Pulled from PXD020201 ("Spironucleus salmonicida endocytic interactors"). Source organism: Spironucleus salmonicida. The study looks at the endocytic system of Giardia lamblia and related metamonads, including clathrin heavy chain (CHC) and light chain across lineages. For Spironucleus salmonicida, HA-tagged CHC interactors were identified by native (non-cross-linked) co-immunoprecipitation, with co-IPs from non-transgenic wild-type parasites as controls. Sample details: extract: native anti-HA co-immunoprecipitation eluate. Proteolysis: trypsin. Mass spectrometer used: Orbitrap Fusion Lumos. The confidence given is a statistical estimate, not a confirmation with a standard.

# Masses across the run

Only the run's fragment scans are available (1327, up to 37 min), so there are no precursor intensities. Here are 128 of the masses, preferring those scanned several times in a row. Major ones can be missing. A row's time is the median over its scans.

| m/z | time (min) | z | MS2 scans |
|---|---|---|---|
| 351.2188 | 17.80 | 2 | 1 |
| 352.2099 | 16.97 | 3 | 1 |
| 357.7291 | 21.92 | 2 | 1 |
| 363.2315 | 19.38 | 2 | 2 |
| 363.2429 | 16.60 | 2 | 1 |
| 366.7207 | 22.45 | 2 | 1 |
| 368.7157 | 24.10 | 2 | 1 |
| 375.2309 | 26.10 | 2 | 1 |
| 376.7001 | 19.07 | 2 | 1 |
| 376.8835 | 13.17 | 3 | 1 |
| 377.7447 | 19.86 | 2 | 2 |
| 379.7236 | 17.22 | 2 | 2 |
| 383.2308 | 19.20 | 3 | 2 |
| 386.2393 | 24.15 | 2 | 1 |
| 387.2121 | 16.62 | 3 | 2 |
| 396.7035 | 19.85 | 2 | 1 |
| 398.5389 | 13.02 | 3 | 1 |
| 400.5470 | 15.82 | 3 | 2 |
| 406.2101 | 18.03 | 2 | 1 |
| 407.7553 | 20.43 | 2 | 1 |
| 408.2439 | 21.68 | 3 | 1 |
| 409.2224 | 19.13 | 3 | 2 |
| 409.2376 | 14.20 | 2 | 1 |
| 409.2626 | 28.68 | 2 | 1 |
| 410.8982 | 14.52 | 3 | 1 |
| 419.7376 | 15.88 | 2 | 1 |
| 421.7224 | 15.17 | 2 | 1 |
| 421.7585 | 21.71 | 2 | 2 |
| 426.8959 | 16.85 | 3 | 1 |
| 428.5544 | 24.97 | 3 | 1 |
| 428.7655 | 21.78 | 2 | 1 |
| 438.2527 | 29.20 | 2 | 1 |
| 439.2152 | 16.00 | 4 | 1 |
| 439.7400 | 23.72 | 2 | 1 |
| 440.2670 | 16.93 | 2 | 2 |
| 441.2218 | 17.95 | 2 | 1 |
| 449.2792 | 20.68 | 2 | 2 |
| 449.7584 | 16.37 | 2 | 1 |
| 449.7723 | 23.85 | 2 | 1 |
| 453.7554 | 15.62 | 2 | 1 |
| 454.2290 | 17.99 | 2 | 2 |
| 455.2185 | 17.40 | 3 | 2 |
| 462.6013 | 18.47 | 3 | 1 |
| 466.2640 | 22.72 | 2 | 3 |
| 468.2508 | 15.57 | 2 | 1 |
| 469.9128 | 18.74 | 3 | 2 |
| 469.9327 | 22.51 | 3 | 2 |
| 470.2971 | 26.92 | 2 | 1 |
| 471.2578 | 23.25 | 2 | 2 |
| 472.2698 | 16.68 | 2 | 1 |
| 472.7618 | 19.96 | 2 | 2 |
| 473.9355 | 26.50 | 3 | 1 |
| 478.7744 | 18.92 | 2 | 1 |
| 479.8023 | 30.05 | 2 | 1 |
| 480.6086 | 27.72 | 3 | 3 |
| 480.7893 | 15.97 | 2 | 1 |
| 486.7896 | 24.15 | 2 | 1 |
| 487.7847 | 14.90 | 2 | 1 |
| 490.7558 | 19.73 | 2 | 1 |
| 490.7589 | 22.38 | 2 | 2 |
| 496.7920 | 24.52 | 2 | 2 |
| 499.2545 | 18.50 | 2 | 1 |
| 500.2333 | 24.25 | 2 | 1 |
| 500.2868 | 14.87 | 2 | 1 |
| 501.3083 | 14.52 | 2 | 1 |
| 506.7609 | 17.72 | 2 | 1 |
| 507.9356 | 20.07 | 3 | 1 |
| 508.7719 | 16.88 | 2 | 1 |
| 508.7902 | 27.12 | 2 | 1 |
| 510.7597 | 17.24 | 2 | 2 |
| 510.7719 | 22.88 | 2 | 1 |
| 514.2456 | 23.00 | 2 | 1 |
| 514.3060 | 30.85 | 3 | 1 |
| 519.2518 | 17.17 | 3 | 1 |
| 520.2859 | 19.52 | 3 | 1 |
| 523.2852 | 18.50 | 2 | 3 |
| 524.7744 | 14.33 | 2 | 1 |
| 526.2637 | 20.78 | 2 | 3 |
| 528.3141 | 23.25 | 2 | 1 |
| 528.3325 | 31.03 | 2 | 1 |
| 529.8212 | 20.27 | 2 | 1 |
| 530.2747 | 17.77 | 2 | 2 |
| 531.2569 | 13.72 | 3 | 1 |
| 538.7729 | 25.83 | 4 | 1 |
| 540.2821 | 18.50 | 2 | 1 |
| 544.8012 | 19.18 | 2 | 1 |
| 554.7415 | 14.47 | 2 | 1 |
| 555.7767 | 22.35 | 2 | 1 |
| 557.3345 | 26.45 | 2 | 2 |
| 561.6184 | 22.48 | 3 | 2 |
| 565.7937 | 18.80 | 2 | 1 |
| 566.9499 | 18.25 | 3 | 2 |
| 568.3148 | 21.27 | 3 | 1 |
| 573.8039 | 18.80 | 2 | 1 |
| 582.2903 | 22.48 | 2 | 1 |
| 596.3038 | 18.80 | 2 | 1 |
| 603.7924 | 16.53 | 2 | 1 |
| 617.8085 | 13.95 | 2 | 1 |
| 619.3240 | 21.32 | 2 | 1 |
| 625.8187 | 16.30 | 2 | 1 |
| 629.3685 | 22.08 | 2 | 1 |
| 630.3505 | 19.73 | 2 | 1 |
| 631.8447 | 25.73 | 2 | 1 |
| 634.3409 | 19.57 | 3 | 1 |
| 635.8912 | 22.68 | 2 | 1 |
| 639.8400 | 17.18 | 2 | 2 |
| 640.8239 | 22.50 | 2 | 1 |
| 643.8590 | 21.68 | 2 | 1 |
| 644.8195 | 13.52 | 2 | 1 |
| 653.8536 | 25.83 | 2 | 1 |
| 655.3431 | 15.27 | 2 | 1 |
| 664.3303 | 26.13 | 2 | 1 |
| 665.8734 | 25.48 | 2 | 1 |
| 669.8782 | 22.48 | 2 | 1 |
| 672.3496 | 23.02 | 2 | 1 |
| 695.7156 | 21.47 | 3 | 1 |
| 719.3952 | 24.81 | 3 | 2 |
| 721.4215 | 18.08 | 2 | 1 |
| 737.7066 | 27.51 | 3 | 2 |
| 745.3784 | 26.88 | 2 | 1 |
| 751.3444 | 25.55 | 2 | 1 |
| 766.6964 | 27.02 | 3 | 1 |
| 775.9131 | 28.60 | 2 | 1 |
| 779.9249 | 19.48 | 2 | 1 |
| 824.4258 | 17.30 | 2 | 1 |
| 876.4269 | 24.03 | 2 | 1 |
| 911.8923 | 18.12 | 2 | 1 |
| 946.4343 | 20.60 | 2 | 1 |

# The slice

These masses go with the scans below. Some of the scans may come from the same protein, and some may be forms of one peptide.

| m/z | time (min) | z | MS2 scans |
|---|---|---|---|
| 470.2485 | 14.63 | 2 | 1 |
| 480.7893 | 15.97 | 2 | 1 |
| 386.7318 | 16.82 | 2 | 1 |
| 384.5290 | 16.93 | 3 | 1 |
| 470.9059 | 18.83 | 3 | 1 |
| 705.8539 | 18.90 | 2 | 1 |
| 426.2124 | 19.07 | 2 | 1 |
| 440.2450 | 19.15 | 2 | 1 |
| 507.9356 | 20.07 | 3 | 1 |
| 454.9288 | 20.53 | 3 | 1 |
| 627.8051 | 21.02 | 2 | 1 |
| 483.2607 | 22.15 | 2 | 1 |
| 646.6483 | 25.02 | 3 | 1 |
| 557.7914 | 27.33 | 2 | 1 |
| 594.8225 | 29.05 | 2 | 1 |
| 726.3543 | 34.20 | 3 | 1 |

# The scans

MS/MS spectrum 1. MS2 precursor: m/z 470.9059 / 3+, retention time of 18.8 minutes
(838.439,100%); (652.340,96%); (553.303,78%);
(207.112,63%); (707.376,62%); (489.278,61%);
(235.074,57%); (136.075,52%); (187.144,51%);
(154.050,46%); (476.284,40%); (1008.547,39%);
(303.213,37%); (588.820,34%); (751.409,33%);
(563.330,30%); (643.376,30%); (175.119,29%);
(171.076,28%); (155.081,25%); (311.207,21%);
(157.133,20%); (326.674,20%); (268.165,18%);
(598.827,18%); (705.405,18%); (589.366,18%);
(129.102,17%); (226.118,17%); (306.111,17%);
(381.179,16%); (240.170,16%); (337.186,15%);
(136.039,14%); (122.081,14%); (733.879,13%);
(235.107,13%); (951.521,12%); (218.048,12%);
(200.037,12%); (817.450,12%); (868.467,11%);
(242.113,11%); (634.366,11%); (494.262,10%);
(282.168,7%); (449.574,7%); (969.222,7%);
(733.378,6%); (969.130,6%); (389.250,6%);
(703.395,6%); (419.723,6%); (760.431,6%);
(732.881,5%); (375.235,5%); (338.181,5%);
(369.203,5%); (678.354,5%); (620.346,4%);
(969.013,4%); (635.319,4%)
Interpreted peaks:
175.12,y1 +R
303.21,y2 +K
489.28,y4 +GE
652.34,y5 +Y
326.67,y5²⁺
751.41,y6 +V
838.44,y7 +S
419.72,y7²⁺
951.52,y8 +I
1008.55,y9 +G
553.30,y10²⁺ +P
369.20,y10³⁺
588.82,y11²⁺ +A
235.07,b2 +SM(+15.99)
306.11,b3 +A
635.32,y5-NH3
171.08,b2-CH4SO
242.11,b3-CH4SO
449.57,p-CH4SO³⁺
155.08,internal PG
226.12,internal APG
268.17,internal PGI
136.08,immonium Y
Rank 1: SM(+15.99)APGISVYGEKR
Match confidence: 0.99

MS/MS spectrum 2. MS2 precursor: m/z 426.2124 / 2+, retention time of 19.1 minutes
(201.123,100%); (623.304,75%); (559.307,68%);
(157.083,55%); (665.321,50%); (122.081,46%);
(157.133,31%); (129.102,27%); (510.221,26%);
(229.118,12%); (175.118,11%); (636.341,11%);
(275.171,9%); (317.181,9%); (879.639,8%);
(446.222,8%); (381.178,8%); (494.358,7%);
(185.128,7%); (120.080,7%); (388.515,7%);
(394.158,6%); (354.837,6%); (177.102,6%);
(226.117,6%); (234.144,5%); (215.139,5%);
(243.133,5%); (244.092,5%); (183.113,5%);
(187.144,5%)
Interpreted peaks:
234.14,y2 +SK
381.18,y3 +M(+15.99)
510.22,y4 +E
623.30,y5 +L
229.12,b2 +DL
129.10,y1-H2O
317.18,y3-CH4SO
446.22,y4-CH4SO
559.31,y5-CH4SO
201.12,a2
Rank 1: DLLEM(+15.99)SK
Match confidence: 0.99

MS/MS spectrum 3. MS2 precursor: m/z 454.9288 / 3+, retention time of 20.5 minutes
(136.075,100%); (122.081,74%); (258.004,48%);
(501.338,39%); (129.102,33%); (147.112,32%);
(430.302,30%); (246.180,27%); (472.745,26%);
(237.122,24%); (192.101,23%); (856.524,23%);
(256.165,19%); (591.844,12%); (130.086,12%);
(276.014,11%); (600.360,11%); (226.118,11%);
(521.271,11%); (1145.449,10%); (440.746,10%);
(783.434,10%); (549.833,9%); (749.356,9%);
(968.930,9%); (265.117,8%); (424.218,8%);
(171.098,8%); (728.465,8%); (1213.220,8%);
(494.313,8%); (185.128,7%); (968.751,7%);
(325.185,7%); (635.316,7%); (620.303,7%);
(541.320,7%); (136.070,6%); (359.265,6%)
Interpreted peaks:
147.11,y1 +K
246.18,y2 +V
359.27,y3 +I
430.30,y4 +A
501.34,y5 +A
728.47,y7 +NL
856.52,y8 +Q
549.83,y10²⁺ +NK
600.36,y11²⁺ +T
265.12,b2 +YT
635.32,b5 +NKQ
749.36,b6 +N
129.10,y1-H2O
130.09,y1-NH3
541.32,y10-NH3²⁺
591.84,y11-NH3²⁺
237.12,a2
185.13,internal LA
256.17,internal LAA
136.08,immonium Y
Rank 1: YTNKQNLAAIVK
Match confidence: 0.99

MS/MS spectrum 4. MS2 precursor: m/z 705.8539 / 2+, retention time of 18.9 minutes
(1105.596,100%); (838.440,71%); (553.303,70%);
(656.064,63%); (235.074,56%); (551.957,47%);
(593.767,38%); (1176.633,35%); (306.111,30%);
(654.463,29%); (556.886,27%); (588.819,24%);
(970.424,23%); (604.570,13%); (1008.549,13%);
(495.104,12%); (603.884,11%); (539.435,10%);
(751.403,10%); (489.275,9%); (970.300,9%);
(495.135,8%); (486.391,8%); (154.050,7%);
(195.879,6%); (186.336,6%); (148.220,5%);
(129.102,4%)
Same neutral mass as scan 1, in a different charge state and at about the same time. Shared peaks include scan 1's b2, b3, y4, y6, y7, y9, y10²⁺ and y11²⁺.
Interpreted peaks:
489.28,y4
751.40,y6 +VY
838.44,y7 +S
1008.55,y9 +GI
1105.60,y10 +P
553.30,y10²⁺
1176.63,y11 +A
588.82,y11²⁺
235.07,b2 +SM(+15.99)
306.11,b3 +A
Rank 1: SM(+15.99)APGISVYGEKR
Match confidence: 0.99

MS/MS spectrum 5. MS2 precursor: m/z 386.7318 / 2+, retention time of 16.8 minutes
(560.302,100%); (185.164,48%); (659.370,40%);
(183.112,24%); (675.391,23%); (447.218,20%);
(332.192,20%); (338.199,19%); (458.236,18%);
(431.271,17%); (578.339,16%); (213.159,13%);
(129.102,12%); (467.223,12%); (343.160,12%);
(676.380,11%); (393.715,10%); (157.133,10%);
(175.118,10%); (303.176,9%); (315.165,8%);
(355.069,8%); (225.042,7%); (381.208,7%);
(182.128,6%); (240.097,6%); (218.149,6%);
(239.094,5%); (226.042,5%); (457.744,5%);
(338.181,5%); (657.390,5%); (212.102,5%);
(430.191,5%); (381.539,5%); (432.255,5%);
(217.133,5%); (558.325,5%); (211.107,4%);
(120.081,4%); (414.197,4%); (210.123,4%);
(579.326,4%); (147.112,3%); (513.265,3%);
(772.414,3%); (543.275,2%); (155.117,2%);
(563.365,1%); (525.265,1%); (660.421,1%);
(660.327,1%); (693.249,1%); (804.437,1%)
Interpreted peaks:
147.11,y1 +K
218.15,y2 +A
332.19,y3 +N
447.22,y4 +D
560.30,y5 +I
659.37,y6 +V
213.16,b2 +IV
129.10,y1-H2O
315.17,y3-NH3
430.19,y4-NH3
543.28,y5-NH3
185.16,a2
343.16,internal IDN
414.20,internal IDNA
Rank 1: IVIDNAK
Match confidence: 0.99
Probably co-isolated: QVQEPFKQR/3 at m/z 387.21, with y1 175.12, y2 303.18, y3 431.27, y4 578.34, y5 675.39, y6 804.44

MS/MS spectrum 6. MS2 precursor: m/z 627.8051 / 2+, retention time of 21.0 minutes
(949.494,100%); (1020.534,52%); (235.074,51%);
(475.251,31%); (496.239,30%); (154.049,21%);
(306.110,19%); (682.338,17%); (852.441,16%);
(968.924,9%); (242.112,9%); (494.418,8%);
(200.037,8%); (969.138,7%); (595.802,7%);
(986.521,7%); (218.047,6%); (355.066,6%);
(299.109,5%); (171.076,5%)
Compared with scan 4, this peptide measures about 156.10 Da lighter. Recurring here: scan 4's b2 and b3. Shifted by that mass, divided by the ion's charge: scan 4's y7 to 682.34 (y6 here), y9 to 852.44 (y8 here), y10 to 949.49 (y9 here), y10²⁺ to 475.25 (y9²⁺ here), y11 to 1020.53 (y10 here).
Interpreted peaks:
496.24,y4
682.34,y6 +SV
852.44,y8 +GI
949.49,y9 +P
475.25,y9²⁺
1020.53,y10 +A
235.07,b2 +SM(+15.99)
306.11,b3 +A
171.08,b2-CH4SO
242.11,b3-CH4SO
595.80,p-CH4SO²⁺
Rank 1: SM(+15.99)APGISVYGEK
Match confidence: 0.90

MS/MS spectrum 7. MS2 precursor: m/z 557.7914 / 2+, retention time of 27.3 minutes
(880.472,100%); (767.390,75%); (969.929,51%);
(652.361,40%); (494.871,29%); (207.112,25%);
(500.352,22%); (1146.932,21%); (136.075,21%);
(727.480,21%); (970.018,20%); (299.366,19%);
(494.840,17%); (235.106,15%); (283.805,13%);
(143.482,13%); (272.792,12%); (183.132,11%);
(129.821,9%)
Interpreted peaks:
652.36,y6
767.39,y7 +D
880.47,y8 +L
235.11,b2 +AY
207.11,a2
136.08,immonium Y
Rank 1: AYLDGFTISK
Match confidence: 0.90

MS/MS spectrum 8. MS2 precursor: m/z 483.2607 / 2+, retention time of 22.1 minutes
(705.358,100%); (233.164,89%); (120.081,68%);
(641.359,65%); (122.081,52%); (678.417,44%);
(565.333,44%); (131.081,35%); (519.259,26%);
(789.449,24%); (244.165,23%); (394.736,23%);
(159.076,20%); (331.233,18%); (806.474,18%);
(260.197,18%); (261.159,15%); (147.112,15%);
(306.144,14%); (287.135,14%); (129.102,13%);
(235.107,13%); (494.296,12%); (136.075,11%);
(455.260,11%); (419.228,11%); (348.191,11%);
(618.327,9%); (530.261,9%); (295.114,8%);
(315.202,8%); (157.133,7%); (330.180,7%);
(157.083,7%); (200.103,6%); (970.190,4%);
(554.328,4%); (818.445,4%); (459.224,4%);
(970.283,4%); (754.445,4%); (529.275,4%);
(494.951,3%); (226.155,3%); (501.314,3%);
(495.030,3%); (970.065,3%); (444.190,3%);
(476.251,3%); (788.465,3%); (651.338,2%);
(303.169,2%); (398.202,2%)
Interpreted peaks:
147.11,y1 +K
244.17,y2 +P
315.20,y3 +A
519.26,y5 +GM(+15.99)
618.33,y6 +V
705.36,y7 +S
818.45,y8 +L
261.16,b2 +FL
348.19,b3 +S
129.10,y1-H2O
226.16,y2-H2O
455.26,y5-CH4SO
554.33,y6-CH4SO
641.36,y7-CH4SO
754.45,y8-CH4SO
330.18,b3-H2O
233.16,a2
120.08,immonium F
Rank 1: FLSVGM(+15.99)APK
Match confidence: 0.99
Probably co-isolated: SAQIAYALK/2 at m/z 482.78, with b2 159.08, y2 260.20, b3 287.14, y3 331.23, y4 494.30, y5 565.33, y6 678.42, y7 806.47

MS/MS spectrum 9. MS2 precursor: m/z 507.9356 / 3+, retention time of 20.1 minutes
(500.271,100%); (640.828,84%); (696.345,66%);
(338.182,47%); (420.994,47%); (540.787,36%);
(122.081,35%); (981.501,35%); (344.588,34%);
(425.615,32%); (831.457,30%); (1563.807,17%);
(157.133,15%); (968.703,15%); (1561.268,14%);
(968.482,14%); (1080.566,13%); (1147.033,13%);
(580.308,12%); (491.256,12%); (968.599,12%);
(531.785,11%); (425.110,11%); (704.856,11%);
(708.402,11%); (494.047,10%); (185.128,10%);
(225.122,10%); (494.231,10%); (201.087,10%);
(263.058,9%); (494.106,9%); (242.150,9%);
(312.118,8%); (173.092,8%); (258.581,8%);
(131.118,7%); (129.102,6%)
Interpreted peaks:
338.18,y2 +YR
580.31,y4 +IE
708.40,y5 +K
981.50,y8 +GTD
491.26,y8²⁺
1080.57,y9 +V
540.79,y9²⁺
640.83,y11²⁺ +AE
704.86,y12²⁺ +Q
242.15,b2 +IQ
531.79,y9-H2O²⁺
696.35,y12-NH3²⁺
225.12,b2-NH3
173.09,internal AE-CO
201.09,internal AE
Rank 1: IQAEVGTDKIEYR
Match confidence: 0.99

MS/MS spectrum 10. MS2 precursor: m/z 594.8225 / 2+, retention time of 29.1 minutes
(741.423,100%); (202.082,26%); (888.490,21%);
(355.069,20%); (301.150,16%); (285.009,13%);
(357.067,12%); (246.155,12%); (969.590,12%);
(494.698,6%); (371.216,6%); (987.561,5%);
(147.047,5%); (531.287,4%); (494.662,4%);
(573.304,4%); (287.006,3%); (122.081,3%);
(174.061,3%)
Interpreted peaks:
246.16,y2 +AR
531.29,y5 +IGD
741.42,y7 +PI
371.22,y7²⁺
888.49,y8 +F
987.56,y9 +V
202.08,b2 +SN
301.15,b3 +V
Rank 1: SNVFPIIGDAR
Match confidence: 0.99

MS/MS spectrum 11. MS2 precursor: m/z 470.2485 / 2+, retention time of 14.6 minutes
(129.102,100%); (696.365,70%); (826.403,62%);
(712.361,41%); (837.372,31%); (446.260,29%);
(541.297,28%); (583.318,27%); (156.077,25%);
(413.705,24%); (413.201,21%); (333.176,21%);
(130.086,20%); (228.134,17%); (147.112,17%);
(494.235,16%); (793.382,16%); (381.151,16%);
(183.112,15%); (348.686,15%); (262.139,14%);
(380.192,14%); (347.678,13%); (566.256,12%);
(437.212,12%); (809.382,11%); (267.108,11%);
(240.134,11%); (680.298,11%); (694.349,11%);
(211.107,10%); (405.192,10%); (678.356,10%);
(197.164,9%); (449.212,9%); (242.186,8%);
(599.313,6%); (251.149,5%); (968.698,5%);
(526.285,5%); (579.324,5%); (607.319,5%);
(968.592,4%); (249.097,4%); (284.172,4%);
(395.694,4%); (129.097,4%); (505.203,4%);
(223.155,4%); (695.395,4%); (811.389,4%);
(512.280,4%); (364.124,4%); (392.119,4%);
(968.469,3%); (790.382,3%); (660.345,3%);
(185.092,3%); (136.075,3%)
Interpreted peaks:
147.11,y1 +K
262.14,y2 +D
333.18,y3 +A
446.26,y4 +L
583.32,y5 +H
712.36,y6 +E
826.40,y7 +N
413.71,y7²⁺
228.13,b2 +LN
494.24,b4 +EH
607.32,b5 +L
678.36,b6 +A
793.38,b7 +D
129.10,y1-H2O
130.09,y1-NH3
694.35,y6-H2O
347.68,y6-H2O²⁺
809.38,y7-NH3
405.19,y7-NH3²⁺
211.11,b2-NH3
660.35,b6-H2O
579.32,a5
223.16,internal HL-CO
249.10,internal EH-H2O
251.15,internal HL
267.11,internal EH
380.19,internal EHL
381.15,internal NEH
437.21,internal HLAD
Rank 1: LNEHLADK
Match confidence: 0.99

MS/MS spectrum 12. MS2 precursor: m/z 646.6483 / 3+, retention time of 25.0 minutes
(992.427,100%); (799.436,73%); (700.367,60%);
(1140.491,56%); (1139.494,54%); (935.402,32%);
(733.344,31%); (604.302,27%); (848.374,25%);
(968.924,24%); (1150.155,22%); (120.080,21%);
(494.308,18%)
Interpreted peaks:
604.30,y5
733.34,y6 +E
848.37,y7 +D
935.40,y8 +S
992.43,y9 +G
1139.49,y10 +F
700.37,b6
799.44,b7 +V
120.08,immonium F
1140.49,y10 iso1
Rank 1: M(+15.99)KDPVLVFGSDEDSQVR
Match confidence: 0.90

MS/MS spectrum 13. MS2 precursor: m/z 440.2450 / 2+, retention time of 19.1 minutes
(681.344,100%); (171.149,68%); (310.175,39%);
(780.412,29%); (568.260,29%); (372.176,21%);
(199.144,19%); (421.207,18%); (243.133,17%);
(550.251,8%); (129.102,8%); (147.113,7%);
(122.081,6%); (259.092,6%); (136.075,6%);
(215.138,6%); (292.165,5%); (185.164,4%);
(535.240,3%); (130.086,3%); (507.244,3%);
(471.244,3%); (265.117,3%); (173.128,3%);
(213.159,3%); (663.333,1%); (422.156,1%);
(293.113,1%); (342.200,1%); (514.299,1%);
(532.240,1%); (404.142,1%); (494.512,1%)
Interpreted peaks:
147.11,y1 +K
310.18,y2 +Y
568.26,y4 +EE
681.34,y5 +I
780.41,y6 +V
199.14,b2 +VV
129.10,y1-H2O
130.09,y1-NH3
292.17,y2-H2O
421.21,y3-H2O
550.25,y4-H2O
663.33,y5-H2O
171.15,a2
185.16,internal VI-CO
213.16,internal VI
215.14,internal IE-CO
243.13,internal IE
259.09,internal EE
265.12,internal EY-CO
293.11,internal EY
342.20,internal VIE
372.18,internal IEE
404.14,internal EEY-H2O
422.16,internal EEY
471.24,internal VIEE
535.24,internal IEEY
136.08,immonium Y
Rank 1: VVIEEYK
Match confidence: 0.99

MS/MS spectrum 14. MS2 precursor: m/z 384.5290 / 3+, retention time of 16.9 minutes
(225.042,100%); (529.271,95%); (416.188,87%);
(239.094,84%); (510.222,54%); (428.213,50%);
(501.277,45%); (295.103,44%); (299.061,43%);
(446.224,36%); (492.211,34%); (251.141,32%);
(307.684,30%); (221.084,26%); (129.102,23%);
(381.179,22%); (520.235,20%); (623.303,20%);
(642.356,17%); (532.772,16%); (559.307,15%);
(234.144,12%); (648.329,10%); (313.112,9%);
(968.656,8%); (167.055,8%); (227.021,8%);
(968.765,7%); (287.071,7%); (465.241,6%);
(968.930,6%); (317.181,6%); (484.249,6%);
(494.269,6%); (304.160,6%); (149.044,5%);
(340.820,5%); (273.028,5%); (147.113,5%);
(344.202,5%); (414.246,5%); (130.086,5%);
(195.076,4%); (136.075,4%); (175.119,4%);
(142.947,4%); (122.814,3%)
Compared with scan 2, this peptide measures about 300.15 Da heavier. Recurring here: that scan's y2, y3, y4 and y5. Shifted by that mass: that scan's b2 to 529.27 (b5 here).
Interpreted peaks:
147.11,y1 +K
234.14,y2 +S
381.18,y3 +M(+15.99)
510.22,y4 +E
623.30,y5 +L
532.77,y9²⁺
416.19,b4
529.27,b5 +L
642.36,b6 +L
129.10,y1-H2O
130.09,y1-NH3
317.18,y3-CH4SO
446.22,y4-CH4SO
492.21,y4-H2O
559.31,y5-CH4SO
501.28,a5
Rank 1: SGRDLLEM(+15.99)SK
Match confidence: 0.99

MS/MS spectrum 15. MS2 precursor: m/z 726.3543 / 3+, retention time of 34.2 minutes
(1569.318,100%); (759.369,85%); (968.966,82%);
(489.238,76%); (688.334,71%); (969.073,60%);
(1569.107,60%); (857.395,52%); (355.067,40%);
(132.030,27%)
Interpreted peaks:
489.24,y4
688.33,y6 +QA
759.37,y7 +A
857.40,b8
Rank 1: M(+15.99)VVPEVDAIFSDVAQADQAR
Match confidence: 0.60

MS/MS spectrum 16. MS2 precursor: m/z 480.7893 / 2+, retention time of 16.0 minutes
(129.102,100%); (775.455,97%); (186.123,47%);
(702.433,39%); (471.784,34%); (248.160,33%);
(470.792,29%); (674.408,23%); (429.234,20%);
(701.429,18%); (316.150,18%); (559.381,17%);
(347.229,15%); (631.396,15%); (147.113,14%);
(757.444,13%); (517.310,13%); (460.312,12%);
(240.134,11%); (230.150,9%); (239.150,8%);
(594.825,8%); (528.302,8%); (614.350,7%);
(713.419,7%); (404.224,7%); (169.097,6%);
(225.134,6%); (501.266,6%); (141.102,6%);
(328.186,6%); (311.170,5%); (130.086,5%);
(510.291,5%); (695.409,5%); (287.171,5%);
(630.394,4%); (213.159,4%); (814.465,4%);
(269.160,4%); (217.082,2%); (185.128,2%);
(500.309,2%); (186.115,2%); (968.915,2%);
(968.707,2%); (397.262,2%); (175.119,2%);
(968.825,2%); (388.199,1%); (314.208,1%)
Interpreted peaks:
147.11,y1 +K
248.16,y2 +T
347.23,y3 +V
460.31,y4 +L
559.38,y5 +V
674.41,y6 +D
775.46,y7 +T
186.12,b2 +GK
287.17,b3 +T
501.27,b5 +DV
614.35,b6 +L
713.42,b7 +V
814.47,b8 +T
129.10,y1-H2O
130.09,y1-NH3
230.15,y2-H2O
757.44,y7-H2O
169.10,b2-NH3
269.16,b3-H2O
695.41,b7-H2O
471.78,p-H2O²⁺
213.16,internal VL
217.08,internal TD
314.21,internal LVT
316.15,internal TDV
328.19,internal DVL
429.23,internal TDVL
Rank 1: GKTDVLVTK
Match confidence: 0.99
Probably co-isolated: QKALLQTR/2 at m/z 479.30, with y1 175.12, y3 404.22, y4 517.31, y5 630.39, y6 701.43

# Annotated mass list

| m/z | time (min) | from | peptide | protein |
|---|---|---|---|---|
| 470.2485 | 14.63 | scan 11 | LNEHLADK | Translation elongation factor 1-beta (V6LUC8) |
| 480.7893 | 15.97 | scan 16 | GKTDVLVTK | rRNA 2'-O-methyltransferase fibrillarin (V6LQL9) |
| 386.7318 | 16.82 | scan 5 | IVIDNAK | rRNA 2'-O-methyltransferase fibrillarin (V6LQL9) |
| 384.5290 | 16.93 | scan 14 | SGRDLLEM(+15.99)SK | rRNA 2'-O-methyltransferase fibrillarin (V6LQL9) |
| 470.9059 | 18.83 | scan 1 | SM(+15.99)APGISVYGEKR | rRNA 2'-O-methyltransferase fibrillarin (V6LQL9) |
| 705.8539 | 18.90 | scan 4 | SM(+15.99)APGISVYGEKR | rRNA 2'-O-methyltransferase fibrillarin (V6LQL9) |
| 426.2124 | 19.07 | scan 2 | DLLEM(+15.99)SK | rRNA 2'-O-methyltransferase fibrillarin (V6LQL9) |
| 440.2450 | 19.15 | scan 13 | VVIEEYK | rRNA 2'-O-methyltransferase fibrillarin (V6LQL9) |
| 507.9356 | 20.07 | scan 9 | IQAEVGTDKIEYR | rRNA 2'-O-methyltransferase fibrillarin (V6LQL9) |
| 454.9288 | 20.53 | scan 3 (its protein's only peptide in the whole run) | YTNKQNLAAIVK | Serine/threonine-protein phosphatase (V6LJK8) (rests on one peptide) |
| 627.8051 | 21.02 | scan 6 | SM(+15.99)APGISVYGEK | rRNA 2'-O-methyltransferase fibrillarin (V6LQL9) |
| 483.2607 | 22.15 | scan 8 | FLSVGM(+15.99)APK | WD domain, G-beta repeat-containing protein (V6LJ57) |
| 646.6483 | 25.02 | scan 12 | M(+15.99)KDPVLVFGSDEDSQVR | WD domain, G-beta repeat-containing protein (V6LJ57) |
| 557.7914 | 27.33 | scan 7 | AYLDGFTISK | Translation elongation factor 1-beta (V6LUC8) |
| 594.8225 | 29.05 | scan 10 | SNVFPIIGDAR | rRNA 2'-O-methyltransferase fibrillarin (V6LQL9) |
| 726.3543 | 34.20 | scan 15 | M(+15.99)VVPEVDAIFSDVAQADQAR (uncertain) | rRNA 2'-O-methyltransferase fibrillarin (V6LQL9), if the peptide is right |

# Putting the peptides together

- Scans 1, 2, 4, 5, 6, 9, 10, 13, 14 and 16: 9 peptides of rRNA 2'-O-methyltransferase fibrillarin (SS50377_13348, V6LQL9). These scans cover residues 94-100, 110-144, 205-214, 217-227 and 254-260 of its 324 residues. Scan 15 may belong here too.
- Scans 7 and 11: 2 peptides of Translation elongation factor 1-beta (SS50377_11568, V6LUC8). These scans cover residues 12-29 of its 224 residues.
- Scans 8 and 12: 2 peptides of WD domain, G-beta repeat-containing protein (SS50377_15654, V6LJ57). These scans cover residues 32-40 and 148-164 of its 368 residues.